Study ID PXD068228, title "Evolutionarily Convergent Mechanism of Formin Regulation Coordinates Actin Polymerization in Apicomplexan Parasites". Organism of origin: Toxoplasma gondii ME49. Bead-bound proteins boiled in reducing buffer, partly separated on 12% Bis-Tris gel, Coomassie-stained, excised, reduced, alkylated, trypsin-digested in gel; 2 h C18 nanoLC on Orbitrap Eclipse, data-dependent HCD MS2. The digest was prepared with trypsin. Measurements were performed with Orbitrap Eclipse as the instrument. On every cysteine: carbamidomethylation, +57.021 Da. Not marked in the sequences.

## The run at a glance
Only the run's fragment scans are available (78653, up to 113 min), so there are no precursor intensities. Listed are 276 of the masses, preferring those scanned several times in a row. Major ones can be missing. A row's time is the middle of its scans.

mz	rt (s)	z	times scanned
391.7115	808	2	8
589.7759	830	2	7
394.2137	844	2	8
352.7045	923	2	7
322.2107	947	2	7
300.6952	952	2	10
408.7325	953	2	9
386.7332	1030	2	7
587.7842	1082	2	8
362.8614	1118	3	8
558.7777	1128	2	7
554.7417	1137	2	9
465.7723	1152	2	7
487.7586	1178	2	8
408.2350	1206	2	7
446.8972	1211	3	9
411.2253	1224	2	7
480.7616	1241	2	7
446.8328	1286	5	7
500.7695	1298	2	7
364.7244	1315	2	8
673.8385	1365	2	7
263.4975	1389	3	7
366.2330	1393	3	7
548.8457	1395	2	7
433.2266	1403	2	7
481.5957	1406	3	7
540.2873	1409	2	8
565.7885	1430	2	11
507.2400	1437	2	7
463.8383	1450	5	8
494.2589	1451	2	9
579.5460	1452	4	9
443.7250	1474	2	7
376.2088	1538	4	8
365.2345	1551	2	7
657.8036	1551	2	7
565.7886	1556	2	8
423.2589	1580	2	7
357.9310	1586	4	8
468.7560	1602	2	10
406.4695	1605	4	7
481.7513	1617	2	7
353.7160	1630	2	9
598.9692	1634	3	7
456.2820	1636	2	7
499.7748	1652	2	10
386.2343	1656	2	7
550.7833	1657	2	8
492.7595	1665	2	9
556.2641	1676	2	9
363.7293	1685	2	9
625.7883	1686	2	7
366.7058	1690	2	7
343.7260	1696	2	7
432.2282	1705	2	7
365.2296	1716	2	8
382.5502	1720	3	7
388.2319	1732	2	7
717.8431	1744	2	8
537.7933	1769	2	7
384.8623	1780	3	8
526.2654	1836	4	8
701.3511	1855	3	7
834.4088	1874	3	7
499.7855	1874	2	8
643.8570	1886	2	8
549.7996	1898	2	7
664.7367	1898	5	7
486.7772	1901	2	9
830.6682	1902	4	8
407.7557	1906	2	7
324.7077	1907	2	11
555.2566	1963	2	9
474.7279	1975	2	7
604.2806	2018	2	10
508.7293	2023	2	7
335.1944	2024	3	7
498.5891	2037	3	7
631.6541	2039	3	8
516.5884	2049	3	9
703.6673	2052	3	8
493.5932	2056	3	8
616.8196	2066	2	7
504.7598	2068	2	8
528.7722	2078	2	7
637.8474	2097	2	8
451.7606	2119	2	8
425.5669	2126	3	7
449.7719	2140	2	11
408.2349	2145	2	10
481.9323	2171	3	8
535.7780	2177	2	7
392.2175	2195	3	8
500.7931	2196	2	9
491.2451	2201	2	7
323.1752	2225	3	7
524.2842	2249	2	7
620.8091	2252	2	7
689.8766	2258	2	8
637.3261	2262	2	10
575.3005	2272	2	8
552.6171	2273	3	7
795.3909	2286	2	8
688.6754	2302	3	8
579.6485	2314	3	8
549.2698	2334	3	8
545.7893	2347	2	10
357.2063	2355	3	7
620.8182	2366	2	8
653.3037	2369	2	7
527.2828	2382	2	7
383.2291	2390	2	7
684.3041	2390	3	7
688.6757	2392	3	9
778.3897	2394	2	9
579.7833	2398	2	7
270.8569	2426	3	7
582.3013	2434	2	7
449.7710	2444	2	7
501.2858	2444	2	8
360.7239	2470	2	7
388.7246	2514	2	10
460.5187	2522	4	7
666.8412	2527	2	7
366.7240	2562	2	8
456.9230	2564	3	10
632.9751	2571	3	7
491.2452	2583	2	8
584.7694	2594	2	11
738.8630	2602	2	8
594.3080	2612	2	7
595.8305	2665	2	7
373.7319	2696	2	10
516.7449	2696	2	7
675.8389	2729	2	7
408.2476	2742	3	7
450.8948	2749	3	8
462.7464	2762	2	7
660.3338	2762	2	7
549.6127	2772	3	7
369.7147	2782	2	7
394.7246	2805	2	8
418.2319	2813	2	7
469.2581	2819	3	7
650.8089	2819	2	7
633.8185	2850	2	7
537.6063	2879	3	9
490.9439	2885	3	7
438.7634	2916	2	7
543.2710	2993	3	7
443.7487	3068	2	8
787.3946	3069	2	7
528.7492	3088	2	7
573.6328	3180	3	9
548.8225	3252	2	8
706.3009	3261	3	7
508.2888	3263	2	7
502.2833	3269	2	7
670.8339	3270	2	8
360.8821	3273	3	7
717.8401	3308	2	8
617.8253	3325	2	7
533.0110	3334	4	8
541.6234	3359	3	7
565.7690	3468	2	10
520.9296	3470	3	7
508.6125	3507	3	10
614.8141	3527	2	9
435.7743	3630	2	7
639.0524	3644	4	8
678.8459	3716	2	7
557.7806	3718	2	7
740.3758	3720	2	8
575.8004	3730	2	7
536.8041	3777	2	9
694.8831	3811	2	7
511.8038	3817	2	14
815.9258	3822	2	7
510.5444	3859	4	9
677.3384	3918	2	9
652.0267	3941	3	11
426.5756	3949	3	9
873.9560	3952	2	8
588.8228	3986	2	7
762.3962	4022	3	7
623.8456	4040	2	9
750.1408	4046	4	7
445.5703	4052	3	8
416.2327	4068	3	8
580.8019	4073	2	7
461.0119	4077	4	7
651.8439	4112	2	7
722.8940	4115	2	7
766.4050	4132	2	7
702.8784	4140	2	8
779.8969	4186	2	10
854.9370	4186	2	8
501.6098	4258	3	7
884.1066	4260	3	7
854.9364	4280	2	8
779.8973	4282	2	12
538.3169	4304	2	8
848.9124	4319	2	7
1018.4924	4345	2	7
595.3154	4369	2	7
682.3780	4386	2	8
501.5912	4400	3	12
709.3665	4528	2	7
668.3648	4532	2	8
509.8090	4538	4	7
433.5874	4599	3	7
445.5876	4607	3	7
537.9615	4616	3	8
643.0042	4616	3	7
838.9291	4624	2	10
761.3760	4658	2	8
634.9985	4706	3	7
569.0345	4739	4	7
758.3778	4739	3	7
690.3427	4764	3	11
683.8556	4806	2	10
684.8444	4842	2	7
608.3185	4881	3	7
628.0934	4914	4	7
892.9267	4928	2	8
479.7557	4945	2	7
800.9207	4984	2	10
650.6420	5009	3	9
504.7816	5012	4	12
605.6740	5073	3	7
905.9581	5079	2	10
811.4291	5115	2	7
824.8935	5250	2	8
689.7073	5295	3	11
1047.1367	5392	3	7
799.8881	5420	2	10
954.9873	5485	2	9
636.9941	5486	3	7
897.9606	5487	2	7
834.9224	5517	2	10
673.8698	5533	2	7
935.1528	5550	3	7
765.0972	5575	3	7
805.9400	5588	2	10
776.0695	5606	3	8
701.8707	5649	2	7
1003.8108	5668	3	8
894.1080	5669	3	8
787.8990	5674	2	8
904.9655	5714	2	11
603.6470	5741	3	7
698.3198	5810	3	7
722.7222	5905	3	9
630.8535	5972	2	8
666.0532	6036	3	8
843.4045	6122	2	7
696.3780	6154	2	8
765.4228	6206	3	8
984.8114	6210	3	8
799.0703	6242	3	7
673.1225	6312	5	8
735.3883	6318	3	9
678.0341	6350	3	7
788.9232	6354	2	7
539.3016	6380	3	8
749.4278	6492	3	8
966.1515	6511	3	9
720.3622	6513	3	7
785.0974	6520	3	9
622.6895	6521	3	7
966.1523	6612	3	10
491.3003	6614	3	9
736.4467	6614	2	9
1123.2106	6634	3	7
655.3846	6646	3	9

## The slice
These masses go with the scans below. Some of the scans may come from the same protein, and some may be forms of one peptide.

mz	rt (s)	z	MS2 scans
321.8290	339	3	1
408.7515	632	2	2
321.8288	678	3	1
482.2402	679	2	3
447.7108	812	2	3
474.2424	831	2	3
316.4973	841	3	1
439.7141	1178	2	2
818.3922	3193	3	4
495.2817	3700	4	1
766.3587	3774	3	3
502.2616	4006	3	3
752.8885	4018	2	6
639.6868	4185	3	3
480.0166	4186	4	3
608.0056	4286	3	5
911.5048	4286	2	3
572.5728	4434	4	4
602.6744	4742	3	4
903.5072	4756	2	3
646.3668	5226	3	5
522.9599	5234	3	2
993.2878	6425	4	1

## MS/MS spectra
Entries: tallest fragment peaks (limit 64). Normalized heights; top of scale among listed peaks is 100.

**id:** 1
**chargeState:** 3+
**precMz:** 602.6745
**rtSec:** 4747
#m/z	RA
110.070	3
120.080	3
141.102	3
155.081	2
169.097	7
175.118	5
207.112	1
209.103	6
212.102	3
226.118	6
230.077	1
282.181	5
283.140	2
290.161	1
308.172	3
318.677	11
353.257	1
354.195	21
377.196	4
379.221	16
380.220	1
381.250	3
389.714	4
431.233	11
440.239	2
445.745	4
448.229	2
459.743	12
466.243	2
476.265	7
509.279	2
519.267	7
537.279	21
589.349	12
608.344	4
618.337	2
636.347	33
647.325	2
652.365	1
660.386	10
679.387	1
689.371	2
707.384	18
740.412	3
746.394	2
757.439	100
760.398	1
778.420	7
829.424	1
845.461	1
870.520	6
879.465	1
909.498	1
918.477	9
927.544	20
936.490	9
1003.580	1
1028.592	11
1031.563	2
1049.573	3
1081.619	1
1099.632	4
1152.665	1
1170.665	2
Matched peaks:
y1 +R	175.118
y3 +MA	377.196
y4 +V	476.265
y5 +L	589.349
y6 +A	660.386
y7 +P	757.439
y7^2	379.221
y8 +L	870.520
y9 +G	927.544
y10 +T	1028.592
y11 +A	1099.632
y12 +A	1170.665
b2 +HA	209.103
b3 +V	308.172
b5 +AS	466.243
b6 +A	537.279
b7 +V	636.347
b7^2	318.677
b8 +A	707.384
b8^2	354.195
b9 +A	778.420
b9^2	389.714
b10 +T	879.465
b10^2	440.239
b11 +G	936.490
b12 +L	1049.573
y7-17	740.412
y11-18	1081.619
y12-18	1152.665
b3-18	290.161
b5-18	448.229
b6-18	519.267
b7-18	618.337
b8-18	689.371
b10-18^2	431.233
b11-18	918.477
b11-18^2	459.743
b12-18	1031.563
a6	509.279
a8	679.387
int PA-28	141.102
int PA	169.097
int LPA	282.181
int PALV	381.250
imm(H)	110.070
Likeliest peptide: HAVASAVAATGLPALVMAR
Certainty: high, 99%
Next best: none found
Source protein: Ribosomal protein RPL4 (RPL4, S8ESF3)

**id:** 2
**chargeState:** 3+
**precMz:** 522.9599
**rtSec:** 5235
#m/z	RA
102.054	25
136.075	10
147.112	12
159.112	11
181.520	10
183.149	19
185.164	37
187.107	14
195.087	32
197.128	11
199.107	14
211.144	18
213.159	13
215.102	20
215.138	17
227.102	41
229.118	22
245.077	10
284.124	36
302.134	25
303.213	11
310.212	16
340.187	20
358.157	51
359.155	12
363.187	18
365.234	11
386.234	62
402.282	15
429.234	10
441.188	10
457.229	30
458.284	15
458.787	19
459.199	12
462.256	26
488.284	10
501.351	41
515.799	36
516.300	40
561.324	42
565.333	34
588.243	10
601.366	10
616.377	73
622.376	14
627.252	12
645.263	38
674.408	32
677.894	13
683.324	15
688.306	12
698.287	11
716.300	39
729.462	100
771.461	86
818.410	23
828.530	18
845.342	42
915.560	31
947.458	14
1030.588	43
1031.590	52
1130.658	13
Matched peaks:
y1 +K	147.112
y3 +SE	363.187
y4 +V	462.256
y5 +V	561.324
y6 +L	674.408
y7 +P	771.461
y7^2	386.234
b2 +ID	229.118
b3 +E	358.157
b4 +V	457.229
b6 +PE	683.324
a4	429.234
int PLV	310.212
int PEL	340.187
imm(E)	102.054
Likeliest peptide: IDEVPELPLVVSEK
Certainty: high, 99%
Next best: none found
Source protein: Ribosomal protein RPL4 (RPL4, S8ESF3)

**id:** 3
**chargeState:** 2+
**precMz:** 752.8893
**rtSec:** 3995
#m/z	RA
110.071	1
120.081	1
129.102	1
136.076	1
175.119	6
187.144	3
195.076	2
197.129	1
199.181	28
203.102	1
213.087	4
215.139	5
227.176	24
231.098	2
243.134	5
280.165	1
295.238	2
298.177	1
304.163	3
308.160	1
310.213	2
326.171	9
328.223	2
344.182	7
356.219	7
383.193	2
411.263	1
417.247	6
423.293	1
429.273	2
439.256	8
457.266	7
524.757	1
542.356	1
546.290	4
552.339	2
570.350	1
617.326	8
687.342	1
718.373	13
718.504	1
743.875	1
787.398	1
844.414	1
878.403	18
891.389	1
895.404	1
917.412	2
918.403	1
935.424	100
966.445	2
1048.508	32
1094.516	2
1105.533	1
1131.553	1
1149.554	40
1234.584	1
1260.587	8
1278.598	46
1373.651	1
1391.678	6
Matched peaks:
y1 +R	175.119
y2 +E	304.163
y3 +L	417.247
y4 +E	546.290
y5 +A	617.326
y6 +T	718.373
y7 +C	878.403
y8 +G	935.424
y9 +L	1048.508
y9^2	524.757
y10 +T	1149.554
y11 +E	1278.598
y12 +L	1391.678
b2 +IL	227.176
b3 +E	356.219
b4 +T	457.266
b5 +L	570.350
b7 +GC	787.398
y8-18	917.412
y8-17	918.403
y10-18	1131.553
y11-18	1260.587
y12-18^2	687.342
b4-18	439.256
b5-18	552.339
a2	199.181
a3	328.223
a4	429.273
a5	542.356
precursor-18^2	743.875
int TL-28	187.144
int TL-18	197.129
int ET-28	203.102
int ET-18	213.087
int TL	215.139
int ET	231.098
int LE	243.134
int LET-18	326.171
int LET	344.182
Likeliest peptide: ILETLGCTAELER
Certainty: high, 99%
Next best: none found
Source protein: Ribosomal protein RPL4 (RPL4, S8ESF3)

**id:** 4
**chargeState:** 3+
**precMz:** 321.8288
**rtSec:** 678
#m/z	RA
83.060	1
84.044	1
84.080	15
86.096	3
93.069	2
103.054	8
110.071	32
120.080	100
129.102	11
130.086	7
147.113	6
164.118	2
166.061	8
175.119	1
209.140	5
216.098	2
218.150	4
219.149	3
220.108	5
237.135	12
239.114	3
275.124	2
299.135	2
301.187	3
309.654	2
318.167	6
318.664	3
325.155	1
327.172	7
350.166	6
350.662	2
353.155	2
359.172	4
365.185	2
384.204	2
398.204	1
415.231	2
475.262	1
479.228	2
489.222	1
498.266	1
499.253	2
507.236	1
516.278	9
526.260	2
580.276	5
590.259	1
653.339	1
Matched peaks:
y1 +K	147.113
y2 +A	218.150
y3 +M(ox)	365.185
y4 +N	479.228
y5 +T	580.276
y6^2 +H	359.172
b3 +FVH	384.204
y1-18	129.102
y1-17	130.086
y3-64	301.187
y4-64	415.231
y5-64	516.278
y6-64	653.339
y6-64^2	327.172
y6-18^2	350.166
a2	219.149
int VH-28	209.140
int TN	216.098
int VH	237.135
int HT	239.114
int HTN	353.155
imm(K-17)	84.080
imm(H)	110.071
imm(F)	120.080
Likeliest peptide: FVHTNM(ox)AK
Certainty: high, 99%
Next best: none found
Source protein: Ribosomal protein RPL4 (RPL4, S8ESF3)

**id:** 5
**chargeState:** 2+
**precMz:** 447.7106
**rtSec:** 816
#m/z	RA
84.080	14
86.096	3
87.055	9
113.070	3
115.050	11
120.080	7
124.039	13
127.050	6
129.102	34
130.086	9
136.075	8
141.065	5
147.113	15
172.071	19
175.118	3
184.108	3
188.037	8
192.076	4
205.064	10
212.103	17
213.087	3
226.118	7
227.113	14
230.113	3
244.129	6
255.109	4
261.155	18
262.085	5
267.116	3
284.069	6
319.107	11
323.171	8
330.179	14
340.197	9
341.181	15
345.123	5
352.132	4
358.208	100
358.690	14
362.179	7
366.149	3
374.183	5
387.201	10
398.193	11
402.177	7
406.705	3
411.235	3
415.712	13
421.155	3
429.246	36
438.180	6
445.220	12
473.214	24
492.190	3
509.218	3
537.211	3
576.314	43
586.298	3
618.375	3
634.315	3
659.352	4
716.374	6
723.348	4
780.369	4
Matched peaks:
y1 +K	147.113
y2 +N	261.155
y3 +P	358.208
y4 +A	429.246
y5 +F	576.314
y6 +M(ox)	723.348
y6^2	362.179
y7 +G	780.369
b2 +GG	115.050
b3 +G	172.071
b4 +M(ox)	319.107
b6 +FA	537.211
y1-18	129.102
y1-17	130.086
y2-17	244.129
y3-18	340.197
y3-17	341.181
y4-18	411.235
y6-64	659.352
y6-64^2	330.179
y7-64	716.374
b4-64	255.109
b5-64	402.177
b6-64	473.214
a2	87.055
a6	509.218
precursor-64^2	415.712
int PN-28	184.108
int GM(ox)	205.064
int PN	212.103
int GGM(ox)	262.085
int GM(ox)F	352.132
int M(ox)FA	366.149
imm(K-17)	84.080
imm(F)	120.080
Likeliest peptide: GGGM(ox)FAPNK
Certainty: high, 99%
Next best: none found
Source protein: Ribosomal protein RPL4 (RPL4, S8ESF3)

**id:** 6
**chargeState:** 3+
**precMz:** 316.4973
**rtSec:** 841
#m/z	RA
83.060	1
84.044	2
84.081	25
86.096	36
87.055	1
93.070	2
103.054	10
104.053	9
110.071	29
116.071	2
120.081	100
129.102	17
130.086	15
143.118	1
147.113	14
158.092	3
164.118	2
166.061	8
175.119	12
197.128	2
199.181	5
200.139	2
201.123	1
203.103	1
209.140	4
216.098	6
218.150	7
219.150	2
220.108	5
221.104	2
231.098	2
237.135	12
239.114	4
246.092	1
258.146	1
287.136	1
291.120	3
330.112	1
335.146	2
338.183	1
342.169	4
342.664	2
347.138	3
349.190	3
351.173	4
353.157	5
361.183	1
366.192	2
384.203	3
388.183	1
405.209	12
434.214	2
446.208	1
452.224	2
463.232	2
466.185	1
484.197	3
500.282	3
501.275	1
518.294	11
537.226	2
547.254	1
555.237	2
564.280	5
Relative to scan 4, this peptide measures about 15.99 Da lighter. Shared peaks include that scan's b3, y1 and y2. Moved by the same mass, divided by the ion's charge: scan 4's y3 to 349.190, y4 to 463.232, y5 to 564.280, y6^2 to 351.173.
Matched peaks:
y1 +K	147.113
y2 +A	218.150
y3 +M	349.190
y4 +N	463.232
y5 +T	564.280
y6^2 +H	351.173
b3 +FVH	384.203
y1-18	129.102
y1-17	130.086
y2-18	200.139
y2-17	201.123
y4-17	446.208
y5-17	547.254
y6-18^2	342.169
b3-18	366.192
a2	219.150
int VH-28	209.140
int TN	216.098
int HT-18	221.104
int VH	237.135
int HT	239.114
int NM	246.092
int HTN-18	335.146
int VHT	338.183
int TNM	347.138
int HTN	353.157
int VHTN	452.224
int HTNM	484.197
imm(K-17)	84.081
imm(N)	87.055
imm(M)	104.053
imm(H)	110.071
imm(F)	120.081
Likeliest peptide: FVHTNMAK
Certainty: high, 99%
Next best: none found
Source protein: Ribosomal protein RPL4 (RPL4, S8ESF3)

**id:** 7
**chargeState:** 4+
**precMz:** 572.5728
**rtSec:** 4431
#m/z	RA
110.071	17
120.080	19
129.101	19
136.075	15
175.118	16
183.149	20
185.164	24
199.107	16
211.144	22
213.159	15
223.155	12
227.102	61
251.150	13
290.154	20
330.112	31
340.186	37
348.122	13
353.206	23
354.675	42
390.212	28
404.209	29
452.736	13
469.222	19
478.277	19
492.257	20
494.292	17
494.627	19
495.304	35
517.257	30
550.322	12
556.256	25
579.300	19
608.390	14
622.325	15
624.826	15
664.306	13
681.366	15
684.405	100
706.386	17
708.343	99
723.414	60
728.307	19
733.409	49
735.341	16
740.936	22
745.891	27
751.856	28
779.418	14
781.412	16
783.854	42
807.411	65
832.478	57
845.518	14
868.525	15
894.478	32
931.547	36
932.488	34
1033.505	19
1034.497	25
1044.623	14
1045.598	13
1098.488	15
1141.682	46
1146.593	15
Matched peaks:
y6	733.409
y7 +V	832.478
y8 +V	931.547
y9 +L	1044.623
y10 +P	1141.682
y13^2 +PEL	740.936
y13^3	494.292
b5	579.300
b5^2	290.154
b6 +E	708.343
b6^2	354.675
b7 +V	807.411
b7^2	404.209
b8^2 +P	452.736
b9 +E	1033.505
b9^2	517.257
b10 +L	1146.593
b11^2 +P	622.325
y1-18	129.101
a7	779.418
int PEL	340.186
int PELPL	550.322
imm(H)	110.071
y13^3 M+1	494.627
Likeliest peptide: GHRIDEVPELPLVVSEKLEK
Certainty: high, 99%
Next best: none found
Source protein: Ribosomal protein RPL4 (RPL4, S8ESF3)
Another precursor seems to contribute: QRPLLDPSFHGLEAGDSFM(ox)R (4+), giving y1 175.118, y3 469.222, b4 495.304, y4 556.256, b5 608.390, b6 723.414, y6 728.307, y10 1098.488

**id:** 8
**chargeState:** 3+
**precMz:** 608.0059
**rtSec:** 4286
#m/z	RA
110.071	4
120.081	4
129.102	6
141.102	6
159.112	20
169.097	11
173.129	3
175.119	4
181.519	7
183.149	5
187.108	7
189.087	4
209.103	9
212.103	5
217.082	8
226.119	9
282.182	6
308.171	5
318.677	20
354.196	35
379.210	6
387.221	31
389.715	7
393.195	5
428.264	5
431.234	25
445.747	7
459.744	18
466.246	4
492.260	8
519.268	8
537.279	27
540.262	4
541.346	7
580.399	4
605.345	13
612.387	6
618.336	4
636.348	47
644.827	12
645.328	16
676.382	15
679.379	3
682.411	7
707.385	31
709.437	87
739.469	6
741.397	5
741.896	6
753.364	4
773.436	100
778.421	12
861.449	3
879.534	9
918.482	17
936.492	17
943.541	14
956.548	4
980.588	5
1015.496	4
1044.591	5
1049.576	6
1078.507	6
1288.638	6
Compared with scan 1, the neutral mass is about 15.99 Da heavier. Recurring here: scan 1's b7^2, b8, b8^2, b9, b9^2, b11, b12 and y1. Shifted by that mass: scan 1's y3 to 393.195, y4 to 492.260, y5 to 605.345, y6 to 676.382, y7 to 773.436.
Matched peaks:
y1 +R	175.119
y3 +M(ox)A	393.195
y4 +V	492.260
y5 +L	605.345
y6 +A	676.382
y7 +P	773.436
y7^2	387.221
y9 +GL	943.541
y10 +T	1044.591
b2 +HA	209.103
b3 +V	308.171
b4 +A	379.210
b5 +S	466.246
b6 +A	537.279
b7 +V	636.348
b7^2	318.677
b8 +A	707.385
b8^2	354.196
b9 +A	778.421
b9^2	389.715
b11 +TG	936.492
b12 +L	1049.576
y4-64	428.264
y5-64	541.346
y6-64	612.387
y7-64	709.437
y10-64	980.588
b6-18	519.268
b7-18	618.336
b10-18^2	431.234
b11-18	918.482
b11-18^2	459.744
int PA-28	141.102
int PA	169.097
int LPA	282.182
imm(H)	110.071
Likeliest peptide: HAVASAVAATGLPALVM(ox)AR
Certainty: high, 99%
Next best: none found
Source protein: Ribosomal protein RPL4 (RPL4, S8ESF3)

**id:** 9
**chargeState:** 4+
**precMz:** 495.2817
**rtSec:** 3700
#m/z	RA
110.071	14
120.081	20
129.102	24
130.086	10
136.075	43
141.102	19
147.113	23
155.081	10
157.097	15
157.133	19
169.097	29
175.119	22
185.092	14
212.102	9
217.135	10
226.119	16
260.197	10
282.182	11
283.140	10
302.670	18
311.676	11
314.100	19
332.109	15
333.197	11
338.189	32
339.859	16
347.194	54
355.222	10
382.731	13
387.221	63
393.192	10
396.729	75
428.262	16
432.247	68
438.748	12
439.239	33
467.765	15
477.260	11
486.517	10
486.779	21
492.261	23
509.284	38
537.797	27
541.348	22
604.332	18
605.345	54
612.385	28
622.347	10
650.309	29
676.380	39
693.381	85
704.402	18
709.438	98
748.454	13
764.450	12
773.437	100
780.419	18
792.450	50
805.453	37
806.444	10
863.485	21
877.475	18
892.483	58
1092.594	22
Against scan 8, this peptide measures about 156.10 Da heavier. Shared peaks include scan 8's y1, y3, y4, y5, y6, y7 and y7^2. Shifted by that mass, divided by the ion's charge: scan 8's b5 to 622.347 (b6 here), b6 to 693.381 (b7 here), b7 to 792.450 (b8 here), b7^2 to 396.729 (b8^2 here), b8 to 863.485 (b9 here).
Matched peaks:
y1 +R	175.119
y3 +M(ox)A	393.192
y4 +V	492.261
y5 +L	605.345
y6 +A	676.380
y7 +P	773.437
y7^2	387.221
b6	622.347
b6^2	311.676
b7 +A	693.381
b7^2	347.194
b8 +V	792.450
b8^2	396.729
b9 +A	863.485
b9^2	432.247
b10^2 +A	467.765
b12 +TG	1092.594
y4-64	428.262
y5-64	541.348
y6-64	612.385
y7-64	709.438
y7-64^2	355.222
b6-18	604.332
b6-18^2	302.670
b7-18^2	338.189
b11-18^2	509.284
b12-18^2	537.797
a8	764.450
int PA-28	141.102
int PA	169.097
int LPA	282.182
imm(H)	110.071
Likeliest peptide: RHAVASAVAATGLPALVM(ox)AR
Certainty: high, 99%
Next best: none found
Source protein: Ribosomal protein RPL4 (RPL4, S8ESF3)

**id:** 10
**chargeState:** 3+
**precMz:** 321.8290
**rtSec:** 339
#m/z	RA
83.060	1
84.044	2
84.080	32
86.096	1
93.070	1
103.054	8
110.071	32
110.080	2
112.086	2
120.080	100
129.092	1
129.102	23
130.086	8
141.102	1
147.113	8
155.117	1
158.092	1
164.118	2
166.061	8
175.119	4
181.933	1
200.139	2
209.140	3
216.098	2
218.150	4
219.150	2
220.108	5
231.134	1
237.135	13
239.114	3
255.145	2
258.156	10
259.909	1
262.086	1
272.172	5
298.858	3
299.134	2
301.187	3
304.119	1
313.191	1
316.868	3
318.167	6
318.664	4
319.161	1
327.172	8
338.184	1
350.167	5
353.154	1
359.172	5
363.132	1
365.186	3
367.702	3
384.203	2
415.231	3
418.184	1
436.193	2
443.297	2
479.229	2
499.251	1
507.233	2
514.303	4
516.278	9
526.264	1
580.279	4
The same precursor as scan 4, but 6 min earlier. Recurring here: scan 4's b3, y1, y2, y3, y4, y5 and y6^2.
Matched peaks:
y1 +K	147.113
y2 +A	218.150
y3 +M(ox)	365.186
y4 +N	479.229
y5 +T	580.279
y6^2 +H	359.172
b3 +FVH	384.203
y1-18	129.102
y1-17	130.086
y2-18	200.139
y3-64	301.187
y4-64	415.231
y5-64	516.278
y6-64^2	327.172
y6-18^2	350.167
a2	219.150
int VH-28	209.140
int TN	216.098
int VH	237.135
int HT	239.114
int NM(ox)	262.086
int VHT	338.184
int TNM(ox)	363.132
imm(K-17)	84.080
imm(H)	110.071
imm(F)	120.080
Likeliest peptide: FVHTNM(ox)AK
Certainty: high, 99%
Next best: none found
Source protein: Ribosomal protein RPL4 (RPL4, S8ESF3)

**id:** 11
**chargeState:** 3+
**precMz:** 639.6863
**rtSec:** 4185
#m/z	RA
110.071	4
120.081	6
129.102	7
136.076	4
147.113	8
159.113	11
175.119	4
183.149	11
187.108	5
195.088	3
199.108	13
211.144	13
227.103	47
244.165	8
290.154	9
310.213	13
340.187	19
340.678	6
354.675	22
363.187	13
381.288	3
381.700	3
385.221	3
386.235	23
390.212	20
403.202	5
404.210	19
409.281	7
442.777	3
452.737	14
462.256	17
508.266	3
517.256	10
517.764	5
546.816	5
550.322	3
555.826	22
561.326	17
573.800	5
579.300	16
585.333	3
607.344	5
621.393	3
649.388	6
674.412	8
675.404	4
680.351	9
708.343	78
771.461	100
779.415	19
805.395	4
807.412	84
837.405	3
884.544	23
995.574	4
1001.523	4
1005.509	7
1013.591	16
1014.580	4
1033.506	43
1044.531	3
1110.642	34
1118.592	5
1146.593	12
Relative to scan 2, this peptide measures about 350.18 Da heavier. Recurring here: that scan's y1, y3, y4, y5, y6, y7 and y7^2. Moved by the same mass: scan 2's b2 to 579.300 (b5 here), b3 to 708.343 (b6 here), b4 to 807.412 (b7 here), b6 to 1033.506 (b9 here).
Matched peaks:
y1 +K	147.113
y3 +SE	363.187
y4 +V	462.256
y5 +V	561.326
y6 +L	674.412
y7 +P	771.461
y7^2	386.235
y8 +L	884.544
y8^2	442.777
y9 +E	1013.591
y10 +P	1110.642
y10^2	555.826
b2 +GH	195.088
b5 +RID	579.300
b5^2	290.154
b6 +E	708.343
b6^2	354.675
b7 +V	807.412
b7^2	404.210
b8^2 +P	452.737
b9 +E	1033.506
b9^2	517.256
b10 +L	1146.593
b10^2	573.800
y1-18	129.102
y9-18	995.574
y10-18^2	546.816
a6	680.351
a7	779.415
a9	1005.509
a10	1118.592
int VS-28	159.113
int LP-28	183.149
int VS	187.108
int PE-28	199.108
int LP	211.144
int PE	227.103
int PLV	310.213
int PEL	340.187
int RID	385.221
int PLVV	409.281
int PELPL	550.322
int PELPLV	649.388
imm(H)	110.071
Likeliest peptide: GHRIDEVPELPLVVSEK
Certainty: high, 99%
Next best: none found
Source protein: Ribosomal protein RPL4 (RPL4, S8ESF3)

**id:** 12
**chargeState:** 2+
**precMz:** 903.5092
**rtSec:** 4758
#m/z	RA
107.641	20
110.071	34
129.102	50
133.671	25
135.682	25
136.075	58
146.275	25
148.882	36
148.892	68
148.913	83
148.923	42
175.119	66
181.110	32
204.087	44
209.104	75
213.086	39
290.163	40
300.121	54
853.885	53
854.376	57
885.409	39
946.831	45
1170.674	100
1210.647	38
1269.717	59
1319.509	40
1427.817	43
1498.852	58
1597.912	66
The same neutral mass as scan 1, at another charge and at about the same time. Shared peaks include that scan's b2, y1 and y12.
Matched peaks:
y1 +R	175.119
y12	1170.674
y13 +V	1269.717
y15 +SA	1427.817
y16 +A	1498.852
y17 +V	1597.912
b2 +HA	209.104
b3-18	290.163
a2	181.110
imm(H)	110.071
Likeliest peptide: HAVASAVAATGLPALVMAR
Certainty: fairly high, 90%
Next best: none found
Source protein: Ribosomal protein RPL4 (RPL4, S8ESF3)

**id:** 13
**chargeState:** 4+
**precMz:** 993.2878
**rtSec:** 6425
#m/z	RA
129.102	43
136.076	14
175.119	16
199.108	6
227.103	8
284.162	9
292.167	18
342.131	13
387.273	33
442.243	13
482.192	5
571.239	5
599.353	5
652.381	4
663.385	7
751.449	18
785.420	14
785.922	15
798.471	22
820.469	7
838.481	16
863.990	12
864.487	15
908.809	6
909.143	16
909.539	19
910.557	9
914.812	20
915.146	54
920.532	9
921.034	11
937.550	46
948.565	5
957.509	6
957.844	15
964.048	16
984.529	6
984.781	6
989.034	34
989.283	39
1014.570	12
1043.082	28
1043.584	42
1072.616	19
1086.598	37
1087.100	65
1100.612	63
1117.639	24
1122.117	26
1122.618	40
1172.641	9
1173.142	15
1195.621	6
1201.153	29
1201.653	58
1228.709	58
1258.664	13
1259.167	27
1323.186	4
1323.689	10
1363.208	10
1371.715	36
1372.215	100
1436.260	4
Matched peaks:
y1 +R	175.119
y3 +LV	387.273
y5 +PD	599.353
y14^2	798.471
y15^2 +M	863.990
y16^2 +L	920.532
y17^2 +S	964.048
y18^2 +T	1014.570
y19^2 +G	1043.082
y20^2 +S	1086.598
y21^2 +A	1122.117
y22^2 +T	1172.641
y23^2 +G	1201.153
y24^2 +D	1258.664
y25^2 +E	1323.186
y26^2 +P	1371.715
y26^3	914.812
y27^3 +K	957.509
b4	442.243
b6 +PL	652.381
b7 +V	751.449
b8 +S	838.481
b9 +V	937.550
b10 +Y	1100.612
b11 +K	1228.709
b12^2 +P	663.385
b14^2 +ED	785.420
y8-17	948.565
y26-17^2	1363.208
b8-18	820.469
a10	1072.616
precursor-17^4	989.034
int PE-28	199.108
int PE	227.103
int PSV	284.162
int YK	292.167
int PED	342.131
int PEDGTA	571.239
imm(Y)	136.076
b14^2 M+1	785.922
y15^2 M+1	864.487
y26^3 M+1	915.146
y16^2 M+1	921.034
y27^3 M+1	957.844
precursor-17^4 M+1	989.283
y19^2 M+1	1043.584
y20^2 M+1	1087.100
y21^2 M+1	1122.618
y22^2 M+1	1173.142
y23^2 M+1	1201.653
y24^2 M+1	1259.167
y25^2 M+1	1323.689
y26^2 M+1	1372.215
Likeliest peptide: (ac)-ATARPLVSVYKPEDGTASGTSLMPSVFLSPLRPDLVR
Certainty: high, 99%
Next best: none found
Source protein: Ribosomal protein RPL4 (RPL4, S8ESF3)

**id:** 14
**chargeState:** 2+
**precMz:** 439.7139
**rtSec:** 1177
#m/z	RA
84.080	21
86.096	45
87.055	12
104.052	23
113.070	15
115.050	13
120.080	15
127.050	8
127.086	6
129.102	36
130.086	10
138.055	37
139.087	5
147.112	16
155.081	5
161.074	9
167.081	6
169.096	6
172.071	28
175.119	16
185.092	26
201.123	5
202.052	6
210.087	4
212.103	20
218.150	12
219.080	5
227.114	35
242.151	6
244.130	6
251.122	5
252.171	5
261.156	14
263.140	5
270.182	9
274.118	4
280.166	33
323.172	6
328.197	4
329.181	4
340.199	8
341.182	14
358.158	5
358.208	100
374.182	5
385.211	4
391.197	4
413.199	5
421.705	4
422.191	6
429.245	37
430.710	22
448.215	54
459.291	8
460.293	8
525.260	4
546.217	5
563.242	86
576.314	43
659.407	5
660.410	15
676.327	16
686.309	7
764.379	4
Relative to scan 5, this peptide measures about 15.99 Da lighter. Recurring here: scan 5's b2, b3, y1, y2, y3, y4 and y5. Shifted by that mass: scan 5's y7 to 764.379.
Matched peaks:
y1 +K	147.112
y2 +N	261.156
y3 +P	358.208
y4 +A	429.245
y5 +F	576.314
y7 +GM	764.379
b2 +GG	115.050
b3 +G	172.071
y1-18	129.102
y1-17	130.086
y2-17	244.130
y3-18	340.199
y3-17	341.182
y7-17^2	374.182
a2	87.055
precursor-18^2	430.710
imm(K-17)	84.080
imm(M)	104.052
imm(F)	120.080
Likeliest peptide: GGGMFAPNK
Certainty: high, 99%
Next best: none found
Source protein: Ribosomal protein RPL4 (RPL4, S8ESF3)

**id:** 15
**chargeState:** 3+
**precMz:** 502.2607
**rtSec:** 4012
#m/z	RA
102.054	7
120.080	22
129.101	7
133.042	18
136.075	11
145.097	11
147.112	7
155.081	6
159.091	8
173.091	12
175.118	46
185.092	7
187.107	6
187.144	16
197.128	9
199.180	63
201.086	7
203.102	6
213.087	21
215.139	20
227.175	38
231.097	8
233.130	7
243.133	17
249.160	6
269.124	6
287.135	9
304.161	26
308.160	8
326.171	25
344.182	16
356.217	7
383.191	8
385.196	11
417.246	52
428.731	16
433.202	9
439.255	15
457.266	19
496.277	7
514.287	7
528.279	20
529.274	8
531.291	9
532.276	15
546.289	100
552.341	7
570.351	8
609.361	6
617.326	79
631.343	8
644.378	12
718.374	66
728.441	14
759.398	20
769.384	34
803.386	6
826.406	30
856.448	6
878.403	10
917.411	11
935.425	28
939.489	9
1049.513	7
The same neutral mass as scan 3, at another charge and at about the same time. Recurring here: scan 3's y1, y2, y3, y4, y5, y6, y7 and y8.
Matched peaks:
y1 +R	175.118
y2 +E	304.161
y3 +L	417.246
y4 +E	546.289
y5 +A	617.326
y6 +T	718.374
y7 +C	878.403
y8 +G	935.425
b2 +IL	227.175
b3 +E	356.217
b4 +T	457.266
b5 +L	570.351
y2-17	287.135
y4-18	528.279
y8-18	917.411
b4-18	439.255
b5-18	552.341
b6-18	609.361
b7-18	769.384
a2	199.180
int TA-28	145.097
int TA-18	155.081
int TA	173.091
int TL-28	187.144
int TL-18	197.128
int AE	201.086
int ET-28	203.102
int ET-18	213.087
int TL	215.139
int ET	231.097
int LE	243.133
int LET-18	326.171
int LET	344.182
imm(E)	102.054
imm(C(cam))	133.042
Likeliest peptide: ILETLGCTAELER
Certainty: high, 99%
Next best: none found
Source protein: Ribosomal protein RPL4 (RPL4, S8ESF3)

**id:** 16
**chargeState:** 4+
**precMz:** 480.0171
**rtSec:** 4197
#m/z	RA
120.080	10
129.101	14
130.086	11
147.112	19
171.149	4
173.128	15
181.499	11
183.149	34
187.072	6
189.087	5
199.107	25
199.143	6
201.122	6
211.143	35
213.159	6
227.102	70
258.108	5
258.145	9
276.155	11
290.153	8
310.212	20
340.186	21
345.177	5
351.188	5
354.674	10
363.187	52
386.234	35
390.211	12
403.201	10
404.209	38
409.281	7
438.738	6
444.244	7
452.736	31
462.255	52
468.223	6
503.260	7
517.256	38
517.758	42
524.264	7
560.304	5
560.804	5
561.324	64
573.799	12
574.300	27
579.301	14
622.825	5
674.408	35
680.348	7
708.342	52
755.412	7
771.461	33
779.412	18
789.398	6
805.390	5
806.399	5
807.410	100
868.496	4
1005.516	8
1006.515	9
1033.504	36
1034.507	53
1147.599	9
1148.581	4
Same neutral mass as scan 11, at another charge and at about the same time. Shared peaks include that scan's b10^2, y1, y3, y4, y5, y6, y7 and y7^2.
Matched peaks:
y1 +K	147.112
y2 +E	276.155
y3 +S	363.187
y4 +V	462.255
y5 +V	561.324
y6 +L	674.408
y7 +P	771.461
y7^2	386.234
b3 +GHR	351.188
b5 +ID	579.301
b5^2	290.153
b6 +E	708.342
b6^2	354.674
b7 +V	807.410
b7^2	404.209
b8^2 +P	452.736
b9 +E	1033.504
b9^2	517.256
b9^3	345.177
b10^2 +L	573.799
y1-18	129.101
y1-17	130.086
y2-18	258.145
y4-18	444.244
b7-18	789.398
a6	680.348
a7	779.412
a9	1005.516
int VV-28	171.149
int LP-28	183.149
int PE-28	199.107
int VV	199.143
int LP	211.143
int LV	213.159
int PE	227.102
int PLV	310.212
int PEL	340.186
int PLVV	409.281
b9^2 M+1	517.758
a9 M+1	1006.515
Likeliest peptide: GHRIDEVPELPLVVSEK
Certainty: high, 99%
Next best: none found
Source protein: Ribosomal protein RPL4 (RPL4, S8ESF3)

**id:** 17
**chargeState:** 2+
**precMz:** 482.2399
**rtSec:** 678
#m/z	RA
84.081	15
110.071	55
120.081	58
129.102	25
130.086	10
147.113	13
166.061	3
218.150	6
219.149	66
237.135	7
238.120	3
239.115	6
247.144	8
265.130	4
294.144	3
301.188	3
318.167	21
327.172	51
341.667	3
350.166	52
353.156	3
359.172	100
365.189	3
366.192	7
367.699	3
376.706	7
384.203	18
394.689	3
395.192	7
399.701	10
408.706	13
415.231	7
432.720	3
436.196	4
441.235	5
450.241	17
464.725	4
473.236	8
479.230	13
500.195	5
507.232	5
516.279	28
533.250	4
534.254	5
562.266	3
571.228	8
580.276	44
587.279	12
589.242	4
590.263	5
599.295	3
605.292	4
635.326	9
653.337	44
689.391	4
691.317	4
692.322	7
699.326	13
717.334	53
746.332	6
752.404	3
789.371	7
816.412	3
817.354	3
Same neutral mass as scan 10, in a different charge state, but 6 min later. Shared peaks include that scan's b3, y1, y2, y3, y4, y5 and y6^2.
Matched peaks:
y1 +K	147.113
y2 +A	218.150
y3 +M(ox)	365.189
y4 +N	479.230
y5 +T	580.276
y6 +H	717.334
y6^2	359.172
y7 +V	816.412
y7^2	408.706
b2 +FV	247.144
b3 +H	384.203
b5 +TN	599.295
b6 +M(ox)	746.332
y1-18	129.102
y1-17	130.086
y3-64	301.188
y4-64	415.231
y5-64	516.279
y5-18	562.266
y6-64	653.337
y6-18	699.326
y6-64^2	327.172
y6-18^2	350.166
y7-64	752.404
y7-64^2	376.706
y7-18^2	399.701
b3-18	366.192
a2	219.149
precursor-64^2	450.241
precursor-18^2	473.236
int VH	237.135
int HT	239.115
int HTN	353.156
int HTNM(ox)	500.195
imm(K-17)	84.081
imm(H)	110.071
imm(F)	120.081
Likeliest peptide: FVHTNM(ox)AK
Certainty: high, 99%
Next best: none found
Source protein: Ribosomal protein RPL4 (RPL4, S8ESF3)

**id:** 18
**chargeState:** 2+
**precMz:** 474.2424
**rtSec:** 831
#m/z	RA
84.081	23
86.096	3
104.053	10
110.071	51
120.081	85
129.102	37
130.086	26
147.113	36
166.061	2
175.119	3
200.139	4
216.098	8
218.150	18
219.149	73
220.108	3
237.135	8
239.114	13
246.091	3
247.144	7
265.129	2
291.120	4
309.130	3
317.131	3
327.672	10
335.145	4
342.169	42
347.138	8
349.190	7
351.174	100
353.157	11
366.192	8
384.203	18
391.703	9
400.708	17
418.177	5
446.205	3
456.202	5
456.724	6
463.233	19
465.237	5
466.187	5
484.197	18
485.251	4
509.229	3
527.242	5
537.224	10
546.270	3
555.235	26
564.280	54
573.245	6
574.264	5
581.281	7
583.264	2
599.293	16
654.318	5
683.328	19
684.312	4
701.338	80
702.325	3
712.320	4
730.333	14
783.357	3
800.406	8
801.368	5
Same neutral mass as scan 6, in a different charge state and at about the same time. Shared peaks include that scan's b3, y1, y2, y3, y4, y5 and y6^2.
Matched peaks:
y1 +K	147.113
y2 +A	218.150
y3 +M	349.190
y4 +N	463.233
y5 +T	564.280
y6 +H	701.338
y6^2	351.174
y7 +V	800.406
y7^2	400.708
b2 +FV	247.144
b3 +H	384.203
b4 +T	485.251
b5 +N	599.293
b6 +M	730.333
b7 +A	801.368
y1-18	129.102
y1-17	130.086
y2-18	200.139
y4-17	446.205
y5-18	546.270
y6-18	683.328
y6-17	684.312
y6-18^2	342.169
y7-18^2	391.703
b3-18	366.192
b5-18	581.281
b6-18	712.320
b7-18	783.357
a2	219.149
precursor-18^2	465.237
int TN	216.098
int VH	237.135
int HT	239.114
int NM	246.091
int HTN-18	335.145
int TNM	347.138
int HTN	353.157
int TNMA	418.177
int HTNM	484.197
imm(K-17)	84.081
imm(M)	104.053
imm(H)	110.071
imm(F)	120.081
Likeliest peptide: FVHTNMAK
Certainty: high, 99%
Next best: none found
Source protein: Ribosomal protein RPL4 (RPL4, S8ESF3)

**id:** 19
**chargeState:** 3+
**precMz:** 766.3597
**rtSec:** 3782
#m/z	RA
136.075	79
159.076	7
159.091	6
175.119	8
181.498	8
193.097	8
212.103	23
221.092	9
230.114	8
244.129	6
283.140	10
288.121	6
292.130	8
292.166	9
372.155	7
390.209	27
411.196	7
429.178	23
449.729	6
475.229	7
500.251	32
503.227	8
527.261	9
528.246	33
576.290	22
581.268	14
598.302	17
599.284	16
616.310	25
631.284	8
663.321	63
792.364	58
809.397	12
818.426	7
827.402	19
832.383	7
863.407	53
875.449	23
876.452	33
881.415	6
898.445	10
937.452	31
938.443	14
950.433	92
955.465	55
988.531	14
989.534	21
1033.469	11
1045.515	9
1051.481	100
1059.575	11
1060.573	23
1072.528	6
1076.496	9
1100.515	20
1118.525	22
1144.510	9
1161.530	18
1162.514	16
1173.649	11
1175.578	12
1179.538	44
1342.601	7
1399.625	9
Matched peaks:
y1 +R	175.119
y4 +GTG	390.209
y5 +W	576.290
y6 +S	663.321
y7 +E	792.364
y8 +A	863.407
y9 +S	950.433
y10 +T	1051.481
y11 +Q	1179.538
y12 +Y	1342.601
y13 +G	1399.625
b6	616.310
b8 +PN	827.402
b9 +A	898.445
b10 +G	955.465
b11 +Y	1118.525
y10-18	1033.469
y11-18	1161.530
y11-17	1162.514
y11-18^2	581.268
y16-18^2	832.383
y21-17^2	1076.496
b3-17	372.155
b4-17	429.178
b5-18	527.261
b5-17	528.246
b6-18	598.302
b6-17	599.284
b8-18	809.397
b9-17	881.415
b10-18	937.452
b10-17	938.443
b11-18	1100.515
int SA	159.076
int YG-28	193.097
int PN	212.103
int YG	221.092
int QT	230.114
int APN	283.140
int SAE	288.121
int YQ	292.130
int PNAGY	503.227
int PNAGYQ	631.284
imm(Y)	136.075
imm(W)	159.091
Likeliest peptide: QPYGVAPNAGYQTSAESWGTGR
Certainty: high, 99%
Next best: none found
Source protein: Ribosomal protein RPL4 (RPL4, S8ESF3)

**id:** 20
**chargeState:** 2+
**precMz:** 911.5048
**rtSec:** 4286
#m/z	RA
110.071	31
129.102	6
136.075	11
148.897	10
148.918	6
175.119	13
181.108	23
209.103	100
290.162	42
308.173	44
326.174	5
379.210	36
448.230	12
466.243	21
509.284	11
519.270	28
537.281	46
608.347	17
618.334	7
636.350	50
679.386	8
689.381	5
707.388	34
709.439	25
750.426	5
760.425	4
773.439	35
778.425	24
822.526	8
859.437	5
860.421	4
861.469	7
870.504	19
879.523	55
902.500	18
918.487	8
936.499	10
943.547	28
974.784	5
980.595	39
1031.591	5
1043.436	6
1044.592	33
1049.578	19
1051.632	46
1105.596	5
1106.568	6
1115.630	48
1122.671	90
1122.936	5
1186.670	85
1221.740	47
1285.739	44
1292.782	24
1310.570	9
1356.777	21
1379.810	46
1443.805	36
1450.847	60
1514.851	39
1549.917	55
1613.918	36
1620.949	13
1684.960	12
Same neutral mass as scan 8, at another charge and at about the same time. Recurring here: that scan's b8, b9, b11, b12, y1, y7, y9 and y10.
Matched peaks:
y1 +R	175.119
y7	773.439
y9 +GL	943.547
y10 +T	1044.592
y11 +A	1115.630
y12 +A	1186.670
y13 +V	1285.739
y14 +A	1356.777
y15 +S	1443.805
y16 +A	1514.851
y17 +V	1613.918
y18 +A	1684.960
b2 +HA	209.103
b3 +V	308.173
b4 +A	379.210
b5 +S	466.243
b6 +A	537.281
b7 +V	636.350
b8 +A	707.388
b9 +A	778.425
b11 +TG	936.499
b12 +L	1049.578
y7-64	709.439
y8-64	822.526
y10-64	980.595
y11-64	1051.632
y12-64	1122.671
y13-64	1221.740
y14-64	1292.782
y15-64	1379.810
y16-64	1450.847
y17-64	1549.917
y18-64	1620.949
b3-18	290.162
b5-18	448.230
b6-18	519.270
b7-18	618.334
b8-18	689.381
b10-18	861.469
b11-18	918.487
a2	181.108
a6	509.284
a9	750.426
precursor-18^2	902.500
imm(H)	110.071
Likeliest peptide: HAVASAVAATGLPALVM(ox)AR
Certainty: high, 99%
Next best: none found
Source protein: Ribosomal protein RPL4 (RPL4, S8ESF3)

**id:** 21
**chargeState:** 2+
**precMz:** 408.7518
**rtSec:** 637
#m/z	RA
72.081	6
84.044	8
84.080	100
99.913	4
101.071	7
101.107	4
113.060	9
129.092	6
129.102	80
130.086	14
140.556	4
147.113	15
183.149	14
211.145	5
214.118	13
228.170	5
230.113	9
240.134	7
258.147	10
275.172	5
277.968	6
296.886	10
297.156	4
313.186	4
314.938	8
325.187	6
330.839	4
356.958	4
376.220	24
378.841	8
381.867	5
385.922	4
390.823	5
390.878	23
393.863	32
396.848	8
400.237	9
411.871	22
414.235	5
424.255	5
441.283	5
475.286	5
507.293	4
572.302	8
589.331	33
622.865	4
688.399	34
Matched peaks:
y1 +K	147.113
y2 +Q	275.172
y3 +T	376.220
y4 +V	475.286
y5 +N	589.331
y6 +V	688.399
b2 +KV	228.170
b4 +NV	441.283
y1-18	129.102
y1-17	130.086
y2-17	258.147
y5-17	572.302
b2-17	211.145
b3-17	325.187
b4-17	424.255
a1	101.107
precursor-17^2	400.237
int VNV	313.186
int VNVT	414.235
imm(V)	72.081
imm(Q-17)	84.044
imm(K-17)	84.080
imm(Q)	101.071
Likeliest peptide: KVNVTQK
Certainty: high, 99%
Next best: none found
Source protein: Ribosomal protein RPL4 (RPL4, S8ESF3)

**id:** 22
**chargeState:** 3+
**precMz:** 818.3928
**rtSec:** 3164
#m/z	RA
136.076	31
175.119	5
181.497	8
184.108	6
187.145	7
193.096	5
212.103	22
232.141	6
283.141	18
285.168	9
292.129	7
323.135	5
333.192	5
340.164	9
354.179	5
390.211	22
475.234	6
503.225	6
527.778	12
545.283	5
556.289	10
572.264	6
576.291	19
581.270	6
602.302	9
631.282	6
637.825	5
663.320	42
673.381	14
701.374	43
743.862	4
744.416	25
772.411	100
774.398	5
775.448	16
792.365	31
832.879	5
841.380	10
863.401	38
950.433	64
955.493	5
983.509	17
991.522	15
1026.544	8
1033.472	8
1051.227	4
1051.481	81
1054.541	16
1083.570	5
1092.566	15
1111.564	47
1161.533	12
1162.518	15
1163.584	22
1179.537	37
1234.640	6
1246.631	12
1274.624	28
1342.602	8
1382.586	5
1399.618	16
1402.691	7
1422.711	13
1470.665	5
Compared with scan 19, this peptide measures about 156.10 Da heavier. Recurring here: that scan's y6, y7, y8, y9, y10, y11, y12 and y13. Moved by the same mass: that scan's b6 to 772.411 (b7 here), b8 to 983.509 (b9 here), b9 to 1054.541 (b10 here), b10 to 1111.564 (b11 here), b11 to 1274.624 (b12 here).
Matched peaks:
y1 +R	175.119
y2 +G	232.141
y3 +T	333.192
y4 +G	390.211
y5 +W	576.291
y6 +S	663.320
y7 +E	792.365
y8 +A	863.401
y9 +S	950.433
y10 +T	1051.481
y11 +Q	1179.537
y12 +Y	1342.602
y13 +G	1399.618
y14 +A	1470.665
y16^2 +PN	841.380
b2 +RQ	285.168
b4 +PY	545.283
b5 +G	602.302
b6 +V	701.374
b7 +A	772.411
b9 +PN	983.509
b10 +A	1054.541
b10^2	527.778
b11 +G	1111.564
b11^2	556.289
b12 +Y	1274.624
b12^2	637.825
b13 +Q	1402.691
y10-18	1033.472
y11-18	1161.533
y11-17	1162.518
y11-18^2	581.270
y13-17	1382.586
y16-17^2	832.879
b14-17^2	743.862
a6	673.381
a7	744.416
a10	1026.544
a11	1083.570
a12	1246.631
int PN-28	184.108
int PN	212.103
int APN	283.141
int YQ	292.129
int PNAG	340.164
int APNA	354.179
int PNAGY	503.225
int PNAGYQ	631.282
imm(Y)	136.076
Likeliest peptide: RQPYGVAPNAGYQTSAESWGTGR
Certainty: high, 99%
Next best: none found
Source protein: Ribosomal protein RPL4 (RPL4, S8ESF3)

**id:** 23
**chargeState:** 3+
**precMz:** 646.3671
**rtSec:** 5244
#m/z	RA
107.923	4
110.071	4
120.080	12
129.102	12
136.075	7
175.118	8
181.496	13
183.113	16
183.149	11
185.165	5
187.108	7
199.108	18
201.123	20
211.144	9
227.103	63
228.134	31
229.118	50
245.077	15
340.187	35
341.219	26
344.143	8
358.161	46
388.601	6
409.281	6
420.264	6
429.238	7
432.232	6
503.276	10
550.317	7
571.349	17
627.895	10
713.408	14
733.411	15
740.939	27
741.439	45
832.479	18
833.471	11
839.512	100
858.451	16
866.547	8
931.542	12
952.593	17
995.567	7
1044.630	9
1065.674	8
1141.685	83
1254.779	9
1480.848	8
Compared with scan 7, the neutral mass is about 350.18 Da lighter. Recurring here: scan 7's y6, y7, y8, y9, y10 and y13^2. Shifted by that mass: scan 7's b5 to 229.118 (b2 here), b6 to 358.161 (b3 here).
Matched peaks:
y6	733.411
y7 +V	832.479
y8 +V	931.542
y9 +L	1044.630
y10 +P	1141.685
y10^2	571.349
y11 +L	1254.779
y11^2	627.895
y13 +PE	1480.848
y13^2	740.939
b2 +ID	229.118
b3 +E	358.161
y1-18	129.102
a2	201.123
int PEL	340.187
int DEV	344.143
int PLVV	409.281
y13^2 M+1	741.439
Likeliest peptide: IDEVPELPLVVSEKLEK
Certainty: high, 99%
Next best: none found
Source protein: Ribosomal protein RPL4 (RPL4, S8ESF3)

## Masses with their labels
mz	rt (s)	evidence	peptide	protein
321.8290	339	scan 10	FVHTNM(ox)AK	RPL4
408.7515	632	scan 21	KVNVTQK	RPL4
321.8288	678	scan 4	FVHTNM(ox)AK	RPL4
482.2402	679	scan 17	FVHTNM(ox)AK	RPL4
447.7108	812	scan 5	GGGM(ox)FAPNK	RPL4
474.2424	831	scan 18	FVHTNMAK	RPL4
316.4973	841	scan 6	FVHTNMAK	RPL4
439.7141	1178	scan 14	GGGMFAPNK	RPL4
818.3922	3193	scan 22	RQPYGVAPNAGYQTSAESWGTGR	RPL4
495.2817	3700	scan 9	RHAVASAVAATGLPALVM(ox)AR	RPL4
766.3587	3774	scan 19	QPYGVAPNAGYQTSAESWGTGR	RPL4
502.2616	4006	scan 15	ILETLGCTAELER	RPL4
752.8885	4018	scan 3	ILETLGCTAELER	RPL4
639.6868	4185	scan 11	GHRIDEVPELPLVVSEK	RPL4
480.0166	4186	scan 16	GHRIDEVPELPLVVSEK	RPL4
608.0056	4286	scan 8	HAVASAVAATGLPALVM(ox)AR	RPL4
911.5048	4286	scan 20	HAVASAVAATGLPALVM(ox)AR	RPL4
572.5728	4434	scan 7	GHRIDEVPELPLVVSEKLEK	RPL4
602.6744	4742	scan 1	HAVASAVAATGLPALVMAR	RPL4
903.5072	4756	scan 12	HAVASAVAATGLPALVMAR	RPL4
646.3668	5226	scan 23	IDEVPELPLVVSEKLEK	RPL4
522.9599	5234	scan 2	IDEVPELPLVVSEK	RPL4
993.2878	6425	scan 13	(ac)-ATARPLVSVYKPEDGTASGTSLMPSVFLSPLRPDLVR	RPL4

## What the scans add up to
- Scans 1, 2, 3, 4, 5, 6, 7, 8, 9, 10, 11, 12, 13, 14, 15, 16, 17, 18, 19, 20, 21, 22 and 23: 13 peptides of Ribosomal protein RPL4 (RPL4, S8ESF3). These scans cover residues 34-78, 81-103, 130-138, 146-192 and 202-214 of its 448 residues.